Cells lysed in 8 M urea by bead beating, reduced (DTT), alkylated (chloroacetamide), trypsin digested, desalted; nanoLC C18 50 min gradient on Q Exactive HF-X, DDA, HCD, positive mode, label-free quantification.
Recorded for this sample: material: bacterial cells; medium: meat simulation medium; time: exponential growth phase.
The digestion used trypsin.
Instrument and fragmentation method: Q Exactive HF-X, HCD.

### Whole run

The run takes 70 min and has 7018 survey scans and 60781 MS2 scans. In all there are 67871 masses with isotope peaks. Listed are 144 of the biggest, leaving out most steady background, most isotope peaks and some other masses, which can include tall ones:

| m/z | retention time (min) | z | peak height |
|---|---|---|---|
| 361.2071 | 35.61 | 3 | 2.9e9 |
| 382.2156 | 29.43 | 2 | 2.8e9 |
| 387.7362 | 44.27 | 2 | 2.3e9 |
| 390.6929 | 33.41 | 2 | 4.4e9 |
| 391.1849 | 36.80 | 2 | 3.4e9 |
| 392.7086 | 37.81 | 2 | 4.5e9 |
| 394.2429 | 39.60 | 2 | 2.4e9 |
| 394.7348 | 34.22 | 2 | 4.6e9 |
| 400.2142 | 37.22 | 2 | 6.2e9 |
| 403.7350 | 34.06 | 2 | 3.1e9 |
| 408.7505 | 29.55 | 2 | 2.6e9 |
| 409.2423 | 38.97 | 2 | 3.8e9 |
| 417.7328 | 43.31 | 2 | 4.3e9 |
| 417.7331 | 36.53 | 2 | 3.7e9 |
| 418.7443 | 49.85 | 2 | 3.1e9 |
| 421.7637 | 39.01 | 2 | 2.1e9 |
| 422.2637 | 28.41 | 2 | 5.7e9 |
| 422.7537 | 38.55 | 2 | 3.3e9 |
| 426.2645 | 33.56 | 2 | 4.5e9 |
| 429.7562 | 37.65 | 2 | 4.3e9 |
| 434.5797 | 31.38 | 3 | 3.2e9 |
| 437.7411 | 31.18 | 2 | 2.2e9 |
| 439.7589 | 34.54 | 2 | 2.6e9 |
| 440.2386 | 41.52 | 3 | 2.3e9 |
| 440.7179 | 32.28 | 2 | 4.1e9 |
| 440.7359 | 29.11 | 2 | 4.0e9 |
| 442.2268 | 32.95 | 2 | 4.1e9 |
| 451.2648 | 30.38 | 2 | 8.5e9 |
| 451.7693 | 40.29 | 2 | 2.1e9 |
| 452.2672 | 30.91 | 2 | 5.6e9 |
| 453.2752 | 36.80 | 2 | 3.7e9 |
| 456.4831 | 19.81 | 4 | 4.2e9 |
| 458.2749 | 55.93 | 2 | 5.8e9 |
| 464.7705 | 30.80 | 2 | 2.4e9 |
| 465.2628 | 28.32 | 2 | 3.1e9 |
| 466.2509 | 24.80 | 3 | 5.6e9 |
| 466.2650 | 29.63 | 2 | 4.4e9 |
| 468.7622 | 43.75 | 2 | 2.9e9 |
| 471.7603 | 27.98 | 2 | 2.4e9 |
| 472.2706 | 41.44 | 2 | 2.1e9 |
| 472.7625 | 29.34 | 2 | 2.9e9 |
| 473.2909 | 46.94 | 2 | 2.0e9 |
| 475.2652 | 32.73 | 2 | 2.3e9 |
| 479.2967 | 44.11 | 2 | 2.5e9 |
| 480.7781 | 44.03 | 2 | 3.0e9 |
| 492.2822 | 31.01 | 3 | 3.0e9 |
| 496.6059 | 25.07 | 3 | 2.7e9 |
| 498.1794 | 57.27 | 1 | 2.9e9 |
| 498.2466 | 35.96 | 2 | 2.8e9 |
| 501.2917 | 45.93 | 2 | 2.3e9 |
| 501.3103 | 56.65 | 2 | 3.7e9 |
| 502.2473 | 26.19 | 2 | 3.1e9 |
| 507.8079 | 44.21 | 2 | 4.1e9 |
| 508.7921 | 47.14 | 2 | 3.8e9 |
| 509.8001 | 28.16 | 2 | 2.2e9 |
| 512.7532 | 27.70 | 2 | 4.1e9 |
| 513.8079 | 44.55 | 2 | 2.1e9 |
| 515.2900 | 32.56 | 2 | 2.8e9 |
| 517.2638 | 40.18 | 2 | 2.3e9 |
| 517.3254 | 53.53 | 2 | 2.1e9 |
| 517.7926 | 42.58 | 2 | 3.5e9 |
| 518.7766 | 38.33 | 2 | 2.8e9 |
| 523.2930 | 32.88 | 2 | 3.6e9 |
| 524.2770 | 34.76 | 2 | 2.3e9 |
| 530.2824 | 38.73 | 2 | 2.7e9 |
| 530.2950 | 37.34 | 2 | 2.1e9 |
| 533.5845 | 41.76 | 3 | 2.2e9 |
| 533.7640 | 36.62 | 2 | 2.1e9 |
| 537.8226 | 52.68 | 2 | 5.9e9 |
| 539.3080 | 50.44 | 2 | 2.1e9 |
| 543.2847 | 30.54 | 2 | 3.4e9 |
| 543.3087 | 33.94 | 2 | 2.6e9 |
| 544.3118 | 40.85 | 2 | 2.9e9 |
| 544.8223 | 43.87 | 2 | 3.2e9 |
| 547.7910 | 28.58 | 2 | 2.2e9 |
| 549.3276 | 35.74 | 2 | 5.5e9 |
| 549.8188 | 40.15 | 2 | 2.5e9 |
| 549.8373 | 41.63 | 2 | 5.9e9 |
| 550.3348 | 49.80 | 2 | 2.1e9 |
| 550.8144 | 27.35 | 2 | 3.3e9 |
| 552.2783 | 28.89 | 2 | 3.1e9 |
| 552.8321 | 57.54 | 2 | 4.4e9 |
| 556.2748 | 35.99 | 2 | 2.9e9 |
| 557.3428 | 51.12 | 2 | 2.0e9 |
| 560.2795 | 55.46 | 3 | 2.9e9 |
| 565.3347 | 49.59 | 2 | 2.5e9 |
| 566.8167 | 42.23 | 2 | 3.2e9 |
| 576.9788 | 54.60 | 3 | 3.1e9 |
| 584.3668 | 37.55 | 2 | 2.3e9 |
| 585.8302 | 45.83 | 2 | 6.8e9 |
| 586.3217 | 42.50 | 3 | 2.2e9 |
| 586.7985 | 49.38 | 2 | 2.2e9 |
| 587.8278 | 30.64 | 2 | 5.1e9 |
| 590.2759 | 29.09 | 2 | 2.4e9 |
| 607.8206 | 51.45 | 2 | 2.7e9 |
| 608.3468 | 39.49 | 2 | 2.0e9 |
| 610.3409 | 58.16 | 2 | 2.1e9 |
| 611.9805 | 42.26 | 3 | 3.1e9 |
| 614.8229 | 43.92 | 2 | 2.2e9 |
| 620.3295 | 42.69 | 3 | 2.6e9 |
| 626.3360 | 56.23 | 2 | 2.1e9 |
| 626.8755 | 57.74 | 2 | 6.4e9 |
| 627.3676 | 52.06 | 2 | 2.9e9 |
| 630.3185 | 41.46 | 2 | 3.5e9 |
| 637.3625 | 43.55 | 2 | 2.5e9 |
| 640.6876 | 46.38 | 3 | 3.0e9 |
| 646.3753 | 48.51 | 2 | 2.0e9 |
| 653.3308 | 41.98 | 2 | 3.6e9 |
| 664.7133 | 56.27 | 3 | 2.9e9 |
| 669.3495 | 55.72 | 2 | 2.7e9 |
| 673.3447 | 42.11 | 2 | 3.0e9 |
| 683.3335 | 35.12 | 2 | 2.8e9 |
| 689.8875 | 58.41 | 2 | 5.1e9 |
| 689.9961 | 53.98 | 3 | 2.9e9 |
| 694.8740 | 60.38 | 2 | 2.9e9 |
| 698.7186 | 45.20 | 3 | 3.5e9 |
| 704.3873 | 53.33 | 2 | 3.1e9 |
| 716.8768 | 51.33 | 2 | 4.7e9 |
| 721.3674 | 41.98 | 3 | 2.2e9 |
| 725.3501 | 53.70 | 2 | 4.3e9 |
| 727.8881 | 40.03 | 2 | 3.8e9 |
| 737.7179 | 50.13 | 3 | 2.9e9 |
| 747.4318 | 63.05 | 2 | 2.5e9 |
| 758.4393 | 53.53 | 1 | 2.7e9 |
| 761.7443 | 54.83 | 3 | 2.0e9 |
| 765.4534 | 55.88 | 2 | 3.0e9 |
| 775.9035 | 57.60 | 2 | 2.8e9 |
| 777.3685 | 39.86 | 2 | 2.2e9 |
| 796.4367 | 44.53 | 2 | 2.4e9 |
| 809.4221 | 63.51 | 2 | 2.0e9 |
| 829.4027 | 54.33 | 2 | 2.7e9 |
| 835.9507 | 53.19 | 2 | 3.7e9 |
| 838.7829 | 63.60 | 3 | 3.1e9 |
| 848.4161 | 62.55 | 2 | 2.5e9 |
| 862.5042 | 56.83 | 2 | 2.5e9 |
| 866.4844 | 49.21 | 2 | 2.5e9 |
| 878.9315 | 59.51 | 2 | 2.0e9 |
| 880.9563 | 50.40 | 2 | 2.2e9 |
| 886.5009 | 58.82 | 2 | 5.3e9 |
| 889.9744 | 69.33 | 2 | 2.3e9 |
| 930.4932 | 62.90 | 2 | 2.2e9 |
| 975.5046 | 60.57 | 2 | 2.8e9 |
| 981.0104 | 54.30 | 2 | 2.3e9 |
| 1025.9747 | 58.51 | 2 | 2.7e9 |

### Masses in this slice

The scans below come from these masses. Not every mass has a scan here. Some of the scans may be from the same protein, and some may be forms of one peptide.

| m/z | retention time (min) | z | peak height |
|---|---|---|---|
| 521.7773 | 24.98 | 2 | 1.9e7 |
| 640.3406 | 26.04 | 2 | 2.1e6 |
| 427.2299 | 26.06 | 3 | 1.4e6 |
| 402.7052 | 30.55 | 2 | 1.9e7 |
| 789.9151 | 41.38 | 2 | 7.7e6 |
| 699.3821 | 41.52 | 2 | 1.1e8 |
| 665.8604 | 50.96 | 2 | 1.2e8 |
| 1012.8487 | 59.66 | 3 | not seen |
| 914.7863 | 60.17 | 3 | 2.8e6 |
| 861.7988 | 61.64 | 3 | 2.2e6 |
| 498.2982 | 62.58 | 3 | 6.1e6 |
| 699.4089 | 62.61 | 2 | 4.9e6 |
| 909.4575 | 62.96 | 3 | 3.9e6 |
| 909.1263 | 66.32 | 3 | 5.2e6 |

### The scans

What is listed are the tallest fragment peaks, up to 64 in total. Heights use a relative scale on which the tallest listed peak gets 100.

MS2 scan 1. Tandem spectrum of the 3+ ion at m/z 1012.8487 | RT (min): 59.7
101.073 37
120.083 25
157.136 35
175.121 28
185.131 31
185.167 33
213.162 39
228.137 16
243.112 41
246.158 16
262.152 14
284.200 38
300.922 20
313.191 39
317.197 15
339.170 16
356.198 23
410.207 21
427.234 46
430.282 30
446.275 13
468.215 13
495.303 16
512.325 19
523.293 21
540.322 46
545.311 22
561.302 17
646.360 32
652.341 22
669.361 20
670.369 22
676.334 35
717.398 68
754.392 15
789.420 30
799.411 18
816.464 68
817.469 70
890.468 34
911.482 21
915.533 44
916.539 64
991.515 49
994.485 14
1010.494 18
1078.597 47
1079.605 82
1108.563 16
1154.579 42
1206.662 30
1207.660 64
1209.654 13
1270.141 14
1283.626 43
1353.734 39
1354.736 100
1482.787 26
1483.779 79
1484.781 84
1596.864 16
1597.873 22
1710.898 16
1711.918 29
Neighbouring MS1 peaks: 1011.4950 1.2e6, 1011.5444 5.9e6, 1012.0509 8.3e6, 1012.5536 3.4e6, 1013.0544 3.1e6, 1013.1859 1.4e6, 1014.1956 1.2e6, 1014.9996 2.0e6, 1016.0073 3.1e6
Labelled peaks: [(101.073, "immonium Q"), (120.083, "immonium F"), (175.121, "y1"), (185.167, "a2"), (213.162, "b2"), (262.152, "y2"), (284.200, "b3"), (446.275, "y4"), (561.302, "y5"), (676.334, "y6"), (754.392, "b14 2+"), (789.420, "y7"), (890.468, "y8"), (991.515, "y9"), (1154.579, "y10"), (1283.626, "y11")]
Interpretation: VLAVDPVYHAQNEAFVEYTTLDDALSR, 99%
Source protein: D-2-hydroxyacid dehydrogenase (KII88_04750, A0AB35FYS9)
Probable co-eluting peptide: AIQNLEFQYVVATDLAAR, charge 2, m/z 1011.55; its peaks: b2 185.131, y2 246.158, b3 313.191, y3 317.197, b4 427.234, y4 430.282, b5 540.322, y5 545.311, y6 646.360, b6 669.361, y7 717.398, y8 816.464, y9 915.533, y10 1078.597, y11 1206.662, y12 1353.734

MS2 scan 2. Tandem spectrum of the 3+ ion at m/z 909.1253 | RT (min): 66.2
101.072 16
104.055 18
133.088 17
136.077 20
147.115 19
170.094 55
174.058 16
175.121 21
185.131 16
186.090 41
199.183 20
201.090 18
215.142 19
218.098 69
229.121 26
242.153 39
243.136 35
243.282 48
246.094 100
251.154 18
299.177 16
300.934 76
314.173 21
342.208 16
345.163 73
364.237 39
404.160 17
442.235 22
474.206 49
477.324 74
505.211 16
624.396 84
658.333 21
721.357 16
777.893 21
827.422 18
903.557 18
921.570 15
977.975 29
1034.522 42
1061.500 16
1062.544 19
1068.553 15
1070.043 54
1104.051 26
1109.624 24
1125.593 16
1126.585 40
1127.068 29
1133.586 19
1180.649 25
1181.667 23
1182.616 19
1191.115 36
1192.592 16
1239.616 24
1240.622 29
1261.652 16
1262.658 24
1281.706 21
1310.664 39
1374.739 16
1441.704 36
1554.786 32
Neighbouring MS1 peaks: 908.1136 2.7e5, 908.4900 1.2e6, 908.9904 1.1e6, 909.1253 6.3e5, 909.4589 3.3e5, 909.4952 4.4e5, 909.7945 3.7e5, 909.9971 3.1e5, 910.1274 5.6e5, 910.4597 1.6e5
Labelled peaks: [(104.055, "immonium M"), (175.121, "y1"), (185.131, "int. IA"), (186.090, "int. AN"), (215.142, "int. EI-CO"), (218.098, "a2"), (229.121, "int. VE"), (243.136, "int. EI"), (246.094, "b2"), (314.173, "y5-NH3 2+"), (342.208, "int. VEI"), (345.163, "b3"), (474.206, "b4"), (658.333, "b6"), (721.357, "y13 2+"), (777.893, "y14 2+"), (827.422, "y15 2+"), (977.975, "y18 2+"), (1034.522, "y19 2+"), (1068.553, "y9"), (1070.043, "y20 2+"), (1125.593, "y10"), (1126.585, "y21 2+"), (1191.115, "y22 2+"), (1239.616, "y11"), (1240.622, "y23 2+"), (1310.664, "y12"), (1441.704, "y13"), (1554.786, "y14")]
Interpretation: NMVEIALDDAVIMANGGHTENEILR, 99%
Source protein: D-2-hydroxyacid dehydrogenase (KII88_04750, A0AB35FYS9)

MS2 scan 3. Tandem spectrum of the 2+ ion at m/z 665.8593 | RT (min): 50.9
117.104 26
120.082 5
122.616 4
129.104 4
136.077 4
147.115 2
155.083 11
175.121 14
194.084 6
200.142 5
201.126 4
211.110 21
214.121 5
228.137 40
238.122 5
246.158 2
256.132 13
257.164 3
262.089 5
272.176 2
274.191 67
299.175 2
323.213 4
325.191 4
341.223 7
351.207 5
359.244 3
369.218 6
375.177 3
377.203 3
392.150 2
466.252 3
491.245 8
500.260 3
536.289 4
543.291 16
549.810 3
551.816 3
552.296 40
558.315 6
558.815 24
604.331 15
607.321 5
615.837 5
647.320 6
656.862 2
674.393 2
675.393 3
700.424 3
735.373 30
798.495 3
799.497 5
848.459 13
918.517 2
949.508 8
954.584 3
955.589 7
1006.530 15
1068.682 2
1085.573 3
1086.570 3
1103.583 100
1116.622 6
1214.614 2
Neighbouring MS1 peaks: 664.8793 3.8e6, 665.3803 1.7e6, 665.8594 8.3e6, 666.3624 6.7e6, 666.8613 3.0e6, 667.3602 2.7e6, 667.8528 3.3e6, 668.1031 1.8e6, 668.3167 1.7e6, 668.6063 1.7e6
Labelled peaks: [(155.083, "int. PG"), (175.121, "y1"), (200.142, "a2"), (211.110, "b2-NH3"), (228.137, "b2"), (238.122, "int. PGT-H2O"), (246.158, "y2"), (256.132, "int. PGT"), (325.191, "b3"), (369.218, "int. PGTI"), (377.203, "y3"), (466.252, "y8-H2O 2+"), (491.245, "y4"), (500.260, "int. PGTIM"), (543.291, "y10-H2O 2+"), (552.296, "y10 2+"), (604.331, "y5"), (607.321, "y11-H2O 2+"), (656.862, "precursor-H2O 2+"), (735.373, "y6"), (848.459, "y7"), (949.508, "y8"), (1006.530, "y9"), (1085.573, "y10-H2O"), (1086.570, "y10-H2O isotope"), (1103.583, "y10"), (1214.614, "y11-NH3")]
Interpretation: VQPGTIMLNMAR, 99%
Source protein: D-2-hydroxyacid dehydrogenase (KII88_04750, A0AB35FYS9)

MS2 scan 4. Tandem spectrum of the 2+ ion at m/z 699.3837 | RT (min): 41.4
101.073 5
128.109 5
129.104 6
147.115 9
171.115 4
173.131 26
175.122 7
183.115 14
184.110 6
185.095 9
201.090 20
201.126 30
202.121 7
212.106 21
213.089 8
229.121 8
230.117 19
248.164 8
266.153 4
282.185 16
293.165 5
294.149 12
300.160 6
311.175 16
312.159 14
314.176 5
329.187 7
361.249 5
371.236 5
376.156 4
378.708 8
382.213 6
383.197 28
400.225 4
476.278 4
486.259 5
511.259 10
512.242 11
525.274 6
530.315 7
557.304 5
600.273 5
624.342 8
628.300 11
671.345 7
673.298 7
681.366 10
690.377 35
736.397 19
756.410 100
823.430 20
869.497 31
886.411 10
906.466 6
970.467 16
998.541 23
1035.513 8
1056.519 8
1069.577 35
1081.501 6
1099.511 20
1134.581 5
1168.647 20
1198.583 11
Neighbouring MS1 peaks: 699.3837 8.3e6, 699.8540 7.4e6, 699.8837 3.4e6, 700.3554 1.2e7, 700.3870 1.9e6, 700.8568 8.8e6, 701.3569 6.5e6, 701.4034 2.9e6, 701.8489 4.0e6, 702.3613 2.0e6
Labelled peaks: [(101.073, "a1"), (171.115, "int. VA"), (173.131, "int. TV-CO"), (175.122, "y1"), (183.115, "int. TV-H2O"), (201.090, "int. AE"), (201.126, "int. TV"), (202.121, "a2"), (212.106, "b2-H2O"), (213.089, "b2-NH3"), (230.117, "b2"), (300.160, "int. VAE"), (311.175, "b3-H2O"), (312.159, "b3-NH3"), (314.176, "int. AEL"), (329.187, "b3"), (378.708, "y6 2+"), (382.213, "b4-H2O"), (383.197, "b4-NH3"), (400.225, "b4"), (511.259, "b5-H2O"), (512.242, "b5-NH3"), (530.315, "y4"), (624.342, "b6-H2O"), (690.377, "precursor-H2O 2+"), (756.410, "y6"), (869.497, "y7"), (998.541, "y8"), (1069.577, "y9"), (1168.647, "y10")]
Interpretation: QTVAELPENIQR, 99%
Source protein: D-2-hydroxyacid dehydrogenase (KII88_04750, A0AB35FYS9)

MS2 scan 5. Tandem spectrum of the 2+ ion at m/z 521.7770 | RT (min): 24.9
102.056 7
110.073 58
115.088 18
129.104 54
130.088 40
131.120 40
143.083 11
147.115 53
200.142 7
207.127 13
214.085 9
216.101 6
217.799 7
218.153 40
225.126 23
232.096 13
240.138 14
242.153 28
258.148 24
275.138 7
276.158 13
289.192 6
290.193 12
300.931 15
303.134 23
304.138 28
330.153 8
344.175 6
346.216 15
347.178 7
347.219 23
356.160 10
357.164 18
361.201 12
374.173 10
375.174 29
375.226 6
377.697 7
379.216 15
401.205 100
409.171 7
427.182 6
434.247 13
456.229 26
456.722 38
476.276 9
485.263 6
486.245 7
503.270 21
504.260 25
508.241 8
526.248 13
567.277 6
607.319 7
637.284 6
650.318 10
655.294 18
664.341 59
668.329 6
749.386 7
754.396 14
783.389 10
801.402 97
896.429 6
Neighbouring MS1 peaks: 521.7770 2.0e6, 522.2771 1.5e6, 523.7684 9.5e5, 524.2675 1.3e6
Labelled peaks: [(102.056, "immonium E"), (110.073, "immonium H"), (129.104, "y1-H2O"), (130.088, "y1-NH3"), (147.115, "y1"), (225.126, "b2-NH3"), (242.153, "b2"), (258.148, "y2-H2O"), (275.138, "b5-H2O 2+"), (276.158, "y2"), (361.201, "b3-H2O"), (375.226, "y3"), (379.216, "b3"), (401.205, "y7 2+"), (427.182, "int. HGMT"), (456.229, "y8-H2O 2+"), (456.722, "y8-NH3 2+"), (476.276, "y4"), (567.277, "b5"), (607.319, "y5"), (650.318, "b6-H2O"), (664.341, "y6"), (668.329, "b6"), (749.386, "b7-H2O"), (783.389, "y7-H2O"), (801.402, "y7"), (896.429, "b8")]
Interpretation: LQHGMTVEK, 99%
Source protein: Helix-turn-helix transcriptional regulator (C122C_0204, A0A9Q3XTN0)

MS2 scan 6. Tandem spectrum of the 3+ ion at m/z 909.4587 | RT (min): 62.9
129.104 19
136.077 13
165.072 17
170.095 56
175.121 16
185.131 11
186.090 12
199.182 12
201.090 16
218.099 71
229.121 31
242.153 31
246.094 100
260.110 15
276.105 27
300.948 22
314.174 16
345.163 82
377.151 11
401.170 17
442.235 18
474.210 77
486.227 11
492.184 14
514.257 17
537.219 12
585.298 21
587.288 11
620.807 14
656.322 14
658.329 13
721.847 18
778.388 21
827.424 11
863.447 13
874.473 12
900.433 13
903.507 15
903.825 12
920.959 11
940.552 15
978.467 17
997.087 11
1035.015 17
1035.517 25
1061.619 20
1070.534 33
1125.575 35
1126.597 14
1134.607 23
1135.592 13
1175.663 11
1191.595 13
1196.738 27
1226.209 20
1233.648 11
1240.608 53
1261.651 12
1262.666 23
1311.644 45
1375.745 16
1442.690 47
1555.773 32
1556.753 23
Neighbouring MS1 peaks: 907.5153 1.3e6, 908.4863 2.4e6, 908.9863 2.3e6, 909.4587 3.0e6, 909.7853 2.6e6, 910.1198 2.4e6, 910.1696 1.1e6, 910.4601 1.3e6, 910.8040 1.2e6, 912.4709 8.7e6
Compared with scan 2, the neutral mass is about 1.00 Da heavier. Recurring here: that scan's b2, b3, b4, b6, y1 and y10. Moved by the same mass, divided by the ion's charge: that scan's y11 to 1240.608, y12 to 1311.644, y13 to 1442.690, y13 2+ to 721.847, y14 to 1555.773.
Labelled peaks: [(175.121, "y1"), (185.131, "int. IA"), (218.099, "a2"), (229.121, "int. VE"), (246.094, "b2"), (314.174, "int. EIA"), (345.163, "b3"), (401.170, "int. DDAV"), (474.210, "b4"), (486.227, "int. ENEI"), (587.288, "b5"), (620.807, "y11 2+"), (656.322, "y12 2+"), (658.329, "b6"), (721.847, "y13 2+"), (778.388, "y14 2+"), (863.447, "y16 2+"), (874.473, "y7"), (920.959, "y17 2+"), (978.467, "y18 2+"), (1035.015, "y19 2+"), (1035.517, "y19 2+ isotope"), (1070.534, "y20 2+"), (1125.575, "y10"), (1191.595, "y22 2+"), (1240.608, "y11"), (1311.644, "y12"), (1442.690, "y13"), (1555.773, "y14")]
Interpretation: NMVEIALDDAVIMAN[+0.9840]GGHTENEILR, 99%
Source protein: D-2-hydroxyacid dehydrogenase (KII88_04750, A0AB35FYS9)

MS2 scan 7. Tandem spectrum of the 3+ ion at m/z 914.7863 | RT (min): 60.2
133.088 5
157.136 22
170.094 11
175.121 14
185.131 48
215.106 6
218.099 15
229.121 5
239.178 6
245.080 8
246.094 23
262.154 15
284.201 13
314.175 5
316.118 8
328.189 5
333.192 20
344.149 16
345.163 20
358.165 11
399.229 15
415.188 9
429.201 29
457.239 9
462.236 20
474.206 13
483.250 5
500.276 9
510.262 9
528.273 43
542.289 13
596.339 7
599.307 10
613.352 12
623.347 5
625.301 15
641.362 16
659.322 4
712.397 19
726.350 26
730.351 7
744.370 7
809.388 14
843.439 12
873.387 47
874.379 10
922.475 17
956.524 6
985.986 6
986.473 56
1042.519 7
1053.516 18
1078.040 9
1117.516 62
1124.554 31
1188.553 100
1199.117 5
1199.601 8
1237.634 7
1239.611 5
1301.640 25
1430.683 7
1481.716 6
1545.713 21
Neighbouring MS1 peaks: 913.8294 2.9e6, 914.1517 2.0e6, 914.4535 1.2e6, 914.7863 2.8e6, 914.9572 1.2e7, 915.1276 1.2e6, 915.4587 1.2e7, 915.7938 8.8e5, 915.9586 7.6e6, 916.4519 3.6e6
Labelled peaks: [(175.121, "y1"), (218.099, "a2"), (246.094, "b2"), (345.163, "b3"), (474.206, "b4"), (985.986, "y18 2+"), (1042.519, "y19 2+"), (1078.040, "y20 2+")]
Interpretation: NMVEIALDDAVIM[+15.9949]ANGGHTENEILR isolated at M+1, 80% / NMVEIALDDAVIM[+15.9949]AN[+0.9840]GGHTENEILR, 10%
Source protein: D-2-hydroxyacid dehydrogenase (KII88_04750, A0AB35FYS9)

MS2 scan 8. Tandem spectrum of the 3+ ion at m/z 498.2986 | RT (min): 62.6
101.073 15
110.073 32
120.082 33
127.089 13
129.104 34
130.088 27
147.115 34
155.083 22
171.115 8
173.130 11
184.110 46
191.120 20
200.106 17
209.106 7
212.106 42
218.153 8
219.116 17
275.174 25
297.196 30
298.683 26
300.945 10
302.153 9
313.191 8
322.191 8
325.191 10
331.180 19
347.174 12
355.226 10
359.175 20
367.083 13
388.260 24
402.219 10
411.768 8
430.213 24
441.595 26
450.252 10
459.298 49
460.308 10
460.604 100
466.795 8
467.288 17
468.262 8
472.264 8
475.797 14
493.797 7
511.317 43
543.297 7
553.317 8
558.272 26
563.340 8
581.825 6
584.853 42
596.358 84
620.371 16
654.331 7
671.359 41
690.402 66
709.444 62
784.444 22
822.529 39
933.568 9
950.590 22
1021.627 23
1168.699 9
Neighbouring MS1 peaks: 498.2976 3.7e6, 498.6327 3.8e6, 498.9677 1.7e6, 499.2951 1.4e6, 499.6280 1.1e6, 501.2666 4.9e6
Labelled peaks: [(101.073, "immonium Q"), (110.073, "immonium H"), (120.082, "immonium F"), (127.089, "int. T[-18.0106]A-CO"), (129.104, "y1-H2O"), (130.088, "y1-NH3"), (147.115, "y1"), (155.083, "int. T[-18.0106]A"), (171.115, "b2"), (191.120, "int. AF-CO"), (200.106, "int. AQ"), (209.106, "int. HA"), (212.106, "int. GT[-18.0106]A"), (218.153, "y2"), (219.116, "int. AF"), (275.174, "y3"), (297.196, "a4"), (298.683, "y6 2+"), (302.153, "int. T[-18.0106]AF"), (313.191, "int. AQI"), (322.191, "int. LHA"), (325.191, "b4"), (347.174, "int. FAQ"), (355.226, "y7 2+"), (359.175, "int. GT[-18.0106]AF"), (388.260, "y4"), (411.768, "y8 2+"), (441.595, "y13 3+"), (459.298, "y5"), (460.604, "y14 3+"), (467.288, "y9-NH3 2+"), (472.264, "b5"), (475.797, "y9 2+"), (511.317, "y10 2+"), (543.297, "b6"), (553.317, "b11 2+"), (584.853, "y11 2+"), (596.358, "y6"), (620.371, "y12 2+"), (654.331, "b7-NH3"), (671.359, "b7"), (690.402, "y14 2+"), (709.444, "y7"), (784.444, "b8"), (822.529, "y8"), (933.568, "y9-NH3"), (950.590, "y9"), (1021.627, "y10"), (1168.699, "y11")]
Interpretation: IGT[-18.0106]AFAQILHALGAK, 90%
Source protein: D-2-hydroxyacid dehydrogenase (KII88_04750, A0AB35FYS9)

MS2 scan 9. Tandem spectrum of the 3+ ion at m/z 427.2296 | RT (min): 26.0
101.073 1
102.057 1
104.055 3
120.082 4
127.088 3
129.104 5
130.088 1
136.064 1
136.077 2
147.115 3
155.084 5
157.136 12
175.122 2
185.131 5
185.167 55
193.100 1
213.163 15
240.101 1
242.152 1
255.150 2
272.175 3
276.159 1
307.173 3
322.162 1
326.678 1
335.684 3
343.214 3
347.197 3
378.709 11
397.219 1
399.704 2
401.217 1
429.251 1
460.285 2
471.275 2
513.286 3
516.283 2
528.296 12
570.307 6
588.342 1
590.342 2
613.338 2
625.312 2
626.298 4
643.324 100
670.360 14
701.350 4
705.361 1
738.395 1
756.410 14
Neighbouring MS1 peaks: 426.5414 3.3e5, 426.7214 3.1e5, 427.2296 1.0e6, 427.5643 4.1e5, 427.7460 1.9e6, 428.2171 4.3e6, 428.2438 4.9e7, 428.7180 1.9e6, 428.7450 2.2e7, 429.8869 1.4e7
Labelled peaks: [(101.073, "immonium Q"), (102.057, "immonium E"), (104.055, "immonium M"), (129.104, "y1-H2O"), (130.088, "y1-NH3"), (147.115, "y1"), (276.159, "y2"), (347.197, "y3"), (460.285, "y4"), (588.342, "y5")]
Interpretation: MKTTTEQIAEK, 90%
Source protein: Helix-turn-helix transcriptional regulator (C122C_0204, A0A9Q3XTN0)

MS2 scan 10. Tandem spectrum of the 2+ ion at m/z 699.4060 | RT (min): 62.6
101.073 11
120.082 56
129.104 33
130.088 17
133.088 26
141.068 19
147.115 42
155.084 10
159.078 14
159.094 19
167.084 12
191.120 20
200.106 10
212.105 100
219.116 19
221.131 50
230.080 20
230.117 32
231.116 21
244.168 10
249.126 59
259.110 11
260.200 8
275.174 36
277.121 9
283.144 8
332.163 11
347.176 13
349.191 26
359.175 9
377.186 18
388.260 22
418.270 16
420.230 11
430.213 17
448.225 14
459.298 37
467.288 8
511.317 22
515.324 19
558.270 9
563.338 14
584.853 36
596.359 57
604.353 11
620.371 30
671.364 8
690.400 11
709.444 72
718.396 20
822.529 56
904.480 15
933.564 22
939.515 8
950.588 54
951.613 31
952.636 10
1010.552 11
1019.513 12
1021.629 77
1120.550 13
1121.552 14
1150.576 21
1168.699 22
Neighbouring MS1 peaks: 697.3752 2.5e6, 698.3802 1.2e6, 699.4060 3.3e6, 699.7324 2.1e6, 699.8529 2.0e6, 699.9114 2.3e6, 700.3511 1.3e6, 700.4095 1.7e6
Against scan 8, this peptide measures about 95.08 Da lighter. The two peak together, so the shorter may have broken off the longer in the ion source. The peaks in common include scan 8's y7, y8, y9, y10, y10 2+, y11, y11 2+ and y12 2+. Moved by the same mass: that scan's b4 to 230.117 (b3 here), b5 to 377.186 (b4 here), b6 to 448.225 (b5 here).
Labelled peaks: [(101.073, "immonium Q"), (120.082, "immonium F"), (129.104, "y1-H2O"), (130.088, "y1-NH3"), (141.068, "b2-H2O"), (147.115, "y1"), (159.078, "b2"), (191.120, "int. AF-CO"), (200.106, "int. AQ"), (212.105, "b3-H2O"), (219.116, "int. AF"), (230.117, "b3"), (275.174, "y3"), (347.176, "int. FAQ"), (349.191, "a4"), (359.175, "b4-H2O"), (377.186, "b4"), (388.260, "y4"), (420.230, "a5"), (430.213, "b5-H2O"), (448.225, "b5"), (459.298, "y5"), (467.288, "y9-NH3 2+"), (511.317, "y10 2+"), (558.270, "b6-H2O"), (584.853, "y11 2+"), (596.359, "y6"), (620.371, "y12 2+"), (671.364, "b7-H2O"), (690.400, "precursor-H2O 2+"), (709.444, "y7"), (822.529, "y8"), (933.564, "y9-NH3"), (939.515, "b9"), (950.588, "y9"), (1010.552, "b10"), (1021.629, "y10"), (1168.699, "y11")]
Interpretation: GTAFAQILHALGAK, 99%
Source protein: D-2-hydroxyacid dehydrogenase (KII88_04750, A0AB35FYS9)

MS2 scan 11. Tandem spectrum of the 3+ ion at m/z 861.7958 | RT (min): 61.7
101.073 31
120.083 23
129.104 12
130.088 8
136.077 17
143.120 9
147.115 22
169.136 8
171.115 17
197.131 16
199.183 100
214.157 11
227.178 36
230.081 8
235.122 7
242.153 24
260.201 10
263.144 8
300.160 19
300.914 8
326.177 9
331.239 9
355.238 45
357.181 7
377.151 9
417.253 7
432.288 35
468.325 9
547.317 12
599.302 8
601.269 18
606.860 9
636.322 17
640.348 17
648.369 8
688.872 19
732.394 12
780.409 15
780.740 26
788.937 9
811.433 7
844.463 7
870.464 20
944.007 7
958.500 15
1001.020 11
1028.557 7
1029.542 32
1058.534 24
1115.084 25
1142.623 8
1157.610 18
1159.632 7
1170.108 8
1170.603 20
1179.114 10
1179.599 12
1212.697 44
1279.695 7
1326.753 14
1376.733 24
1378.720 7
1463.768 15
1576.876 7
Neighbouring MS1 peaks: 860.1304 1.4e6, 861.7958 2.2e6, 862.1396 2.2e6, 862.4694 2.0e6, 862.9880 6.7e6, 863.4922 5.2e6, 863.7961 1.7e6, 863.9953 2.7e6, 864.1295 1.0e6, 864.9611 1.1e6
Labelled peaks: [(101.073, "immonium Q"), (120.083, "immonium F"), (129.104, "y1-H2O"), (130.088, "y1-NH3"), (136.077, "immonium Y"), (147.115, "y1"), (199.183, "a2"), (214.157, "int. IQ-CO"), (227.178, "b2"), (230.081, "int. DN"), (235.122, "int. PH"), (242.153, "int. IQ"), (260.201, "y2"), (331.239, "y3"), (355.238, "b3"), (357.181, "int. QLD"), (377.151, "int. DNF"), (432.288, "y4"), (468.325, "b4"), (547.317, "y5"), (640.348, "y11 2+"), (648.369, "y6"), (688.872, "y12 2+"), (732.394, "y13 2+"), (780.409, "y14-NH3 2+"), (788.937, "y14 2+"), (811.433, "y7"), (844.463, "b7"), (870.464, "y15 2+"), (944.007, "y16 2+"), (958.500, "y8"), (1001.020, "y17 2+"), (1029.542, "y9"), (1058.534, "y18 2+"), (1115.084, "y19 2+"), (1142.623, "y10"), (1170.108, "y20-H2O 2+"), (1170.603, "y20-NH3 2+"), (1179.114, "y20 2+"), (1279.695, "y11"), (1376.733, "y12"), (1463.768, "y13"), (1576.876, "y14")]
Interpretation: LIQLDNFYLSPHIAFYTN[+0.9840]TAIK, 99%
Source protein: D-2-hydroxyacid dehydrogenase (KII88_04750, A0AB35FYS9)

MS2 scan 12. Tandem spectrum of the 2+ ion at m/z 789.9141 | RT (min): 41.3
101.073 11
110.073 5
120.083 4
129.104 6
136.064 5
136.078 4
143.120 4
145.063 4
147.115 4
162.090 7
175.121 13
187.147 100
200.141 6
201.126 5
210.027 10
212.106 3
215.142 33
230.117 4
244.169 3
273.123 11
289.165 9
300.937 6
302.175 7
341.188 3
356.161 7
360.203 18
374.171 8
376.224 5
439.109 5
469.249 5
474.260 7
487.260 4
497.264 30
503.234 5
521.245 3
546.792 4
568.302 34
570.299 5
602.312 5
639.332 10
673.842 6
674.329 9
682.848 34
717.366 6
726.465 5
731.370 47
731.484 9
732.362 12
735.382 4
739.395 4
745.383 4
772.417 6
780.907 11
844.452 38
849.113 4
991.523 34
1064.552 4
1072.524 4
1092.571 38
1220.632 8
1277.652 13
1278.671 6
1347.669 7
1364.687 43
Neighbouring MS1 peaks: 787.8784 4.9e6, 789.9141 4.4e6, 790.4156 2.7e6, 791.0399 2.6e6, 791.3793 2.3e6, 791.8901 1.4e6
Labelled peaks: no assignments
Interpretation: not identified

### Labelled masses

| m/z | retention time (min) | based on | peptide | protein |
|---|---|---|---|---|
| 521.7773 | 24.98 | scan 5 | LQHGMTVEK | Helix-turn-helix transcriptional regulator (A0A9Q3XTN0) |
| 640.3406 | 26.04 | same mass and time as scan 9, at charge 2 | MKTTTEQIAEK | Helix-turn-helix transcriptional regulator (A0A9Q3XTN0) |
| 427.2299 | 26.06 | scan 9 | MKTTTEQIAEK | Helix-turn-helix transcriptional regulator (A0A9Q3XTN0) |
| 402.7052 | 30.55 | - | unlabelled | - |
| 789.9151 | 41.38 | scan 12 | unlabelled | - |
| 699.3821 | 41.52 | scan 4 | QTVAELPENIQR | D-2-hydroxyacid dehydrogenase (A0AB35FYS9) |
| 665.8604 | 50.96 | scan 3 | VQPGTIMLNMAR | D-2-hydroxyacid dehydrogenase (A0AB35FYS9) |
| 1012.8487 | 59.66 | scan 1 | VLAVDPVYHAQNEAFVEYTTLDDALSR | D-2-hydroxyacid dehydrogenase (A0AB35FYS9) |
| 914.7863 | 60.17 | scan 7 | NMVEIALDDAVIM[+15.9949]ANGGHTENEILR isolated at M+1 (uncertain) | D-2-hydroxyacid dehydrogenase (A0AB35FYS9) |
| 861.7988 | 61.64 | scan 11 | LIQLDNFYLSPHIAFYTN[+0.9840]TAIK | D-2-hydroxyacid dehydrogenase (A0AB35FYS9) |
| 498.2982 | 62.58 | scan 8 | IGT[-18.0106]AFAQILHALGAK | D-2-hydroxyacid dehydrogenase (A0AB35FYS9) |
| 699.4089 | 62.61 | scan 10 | GTAFAQILHALGAK | D-2-hydroxyacid dehydrogenase (A0AB35FYS9) |
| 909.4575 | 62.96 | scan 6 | NMVEIALDDAVIMAN[+0.9840]GGHTENEILR | D-2-hydroxyacid dehydrogenase (A0AB35FYS9) |
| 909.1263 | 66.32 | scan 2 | NMVEIALDDAVIMANGGHTENEILR | D-2-hydroxyacid dehydrogenase (A0AB35FYS9) |

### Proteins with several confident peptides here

- Scans 1, 2, 3, 4, 6, 7, 8, 10 and 11: 7 peptides of D-2-hydroxyacid dehydrogenase (KII88_04750, A0AB35FYS9). These scans cover residues 156-197, 223-234 and 271-329 of its 329 residues.
- Scans 5 and 9: 2 peptides of Helix-turn-helix transcriptional regulator (C122C_0204, A0A9Q3XTN0). These scans cover residues 1-11 and 17-25 of its 101 residues.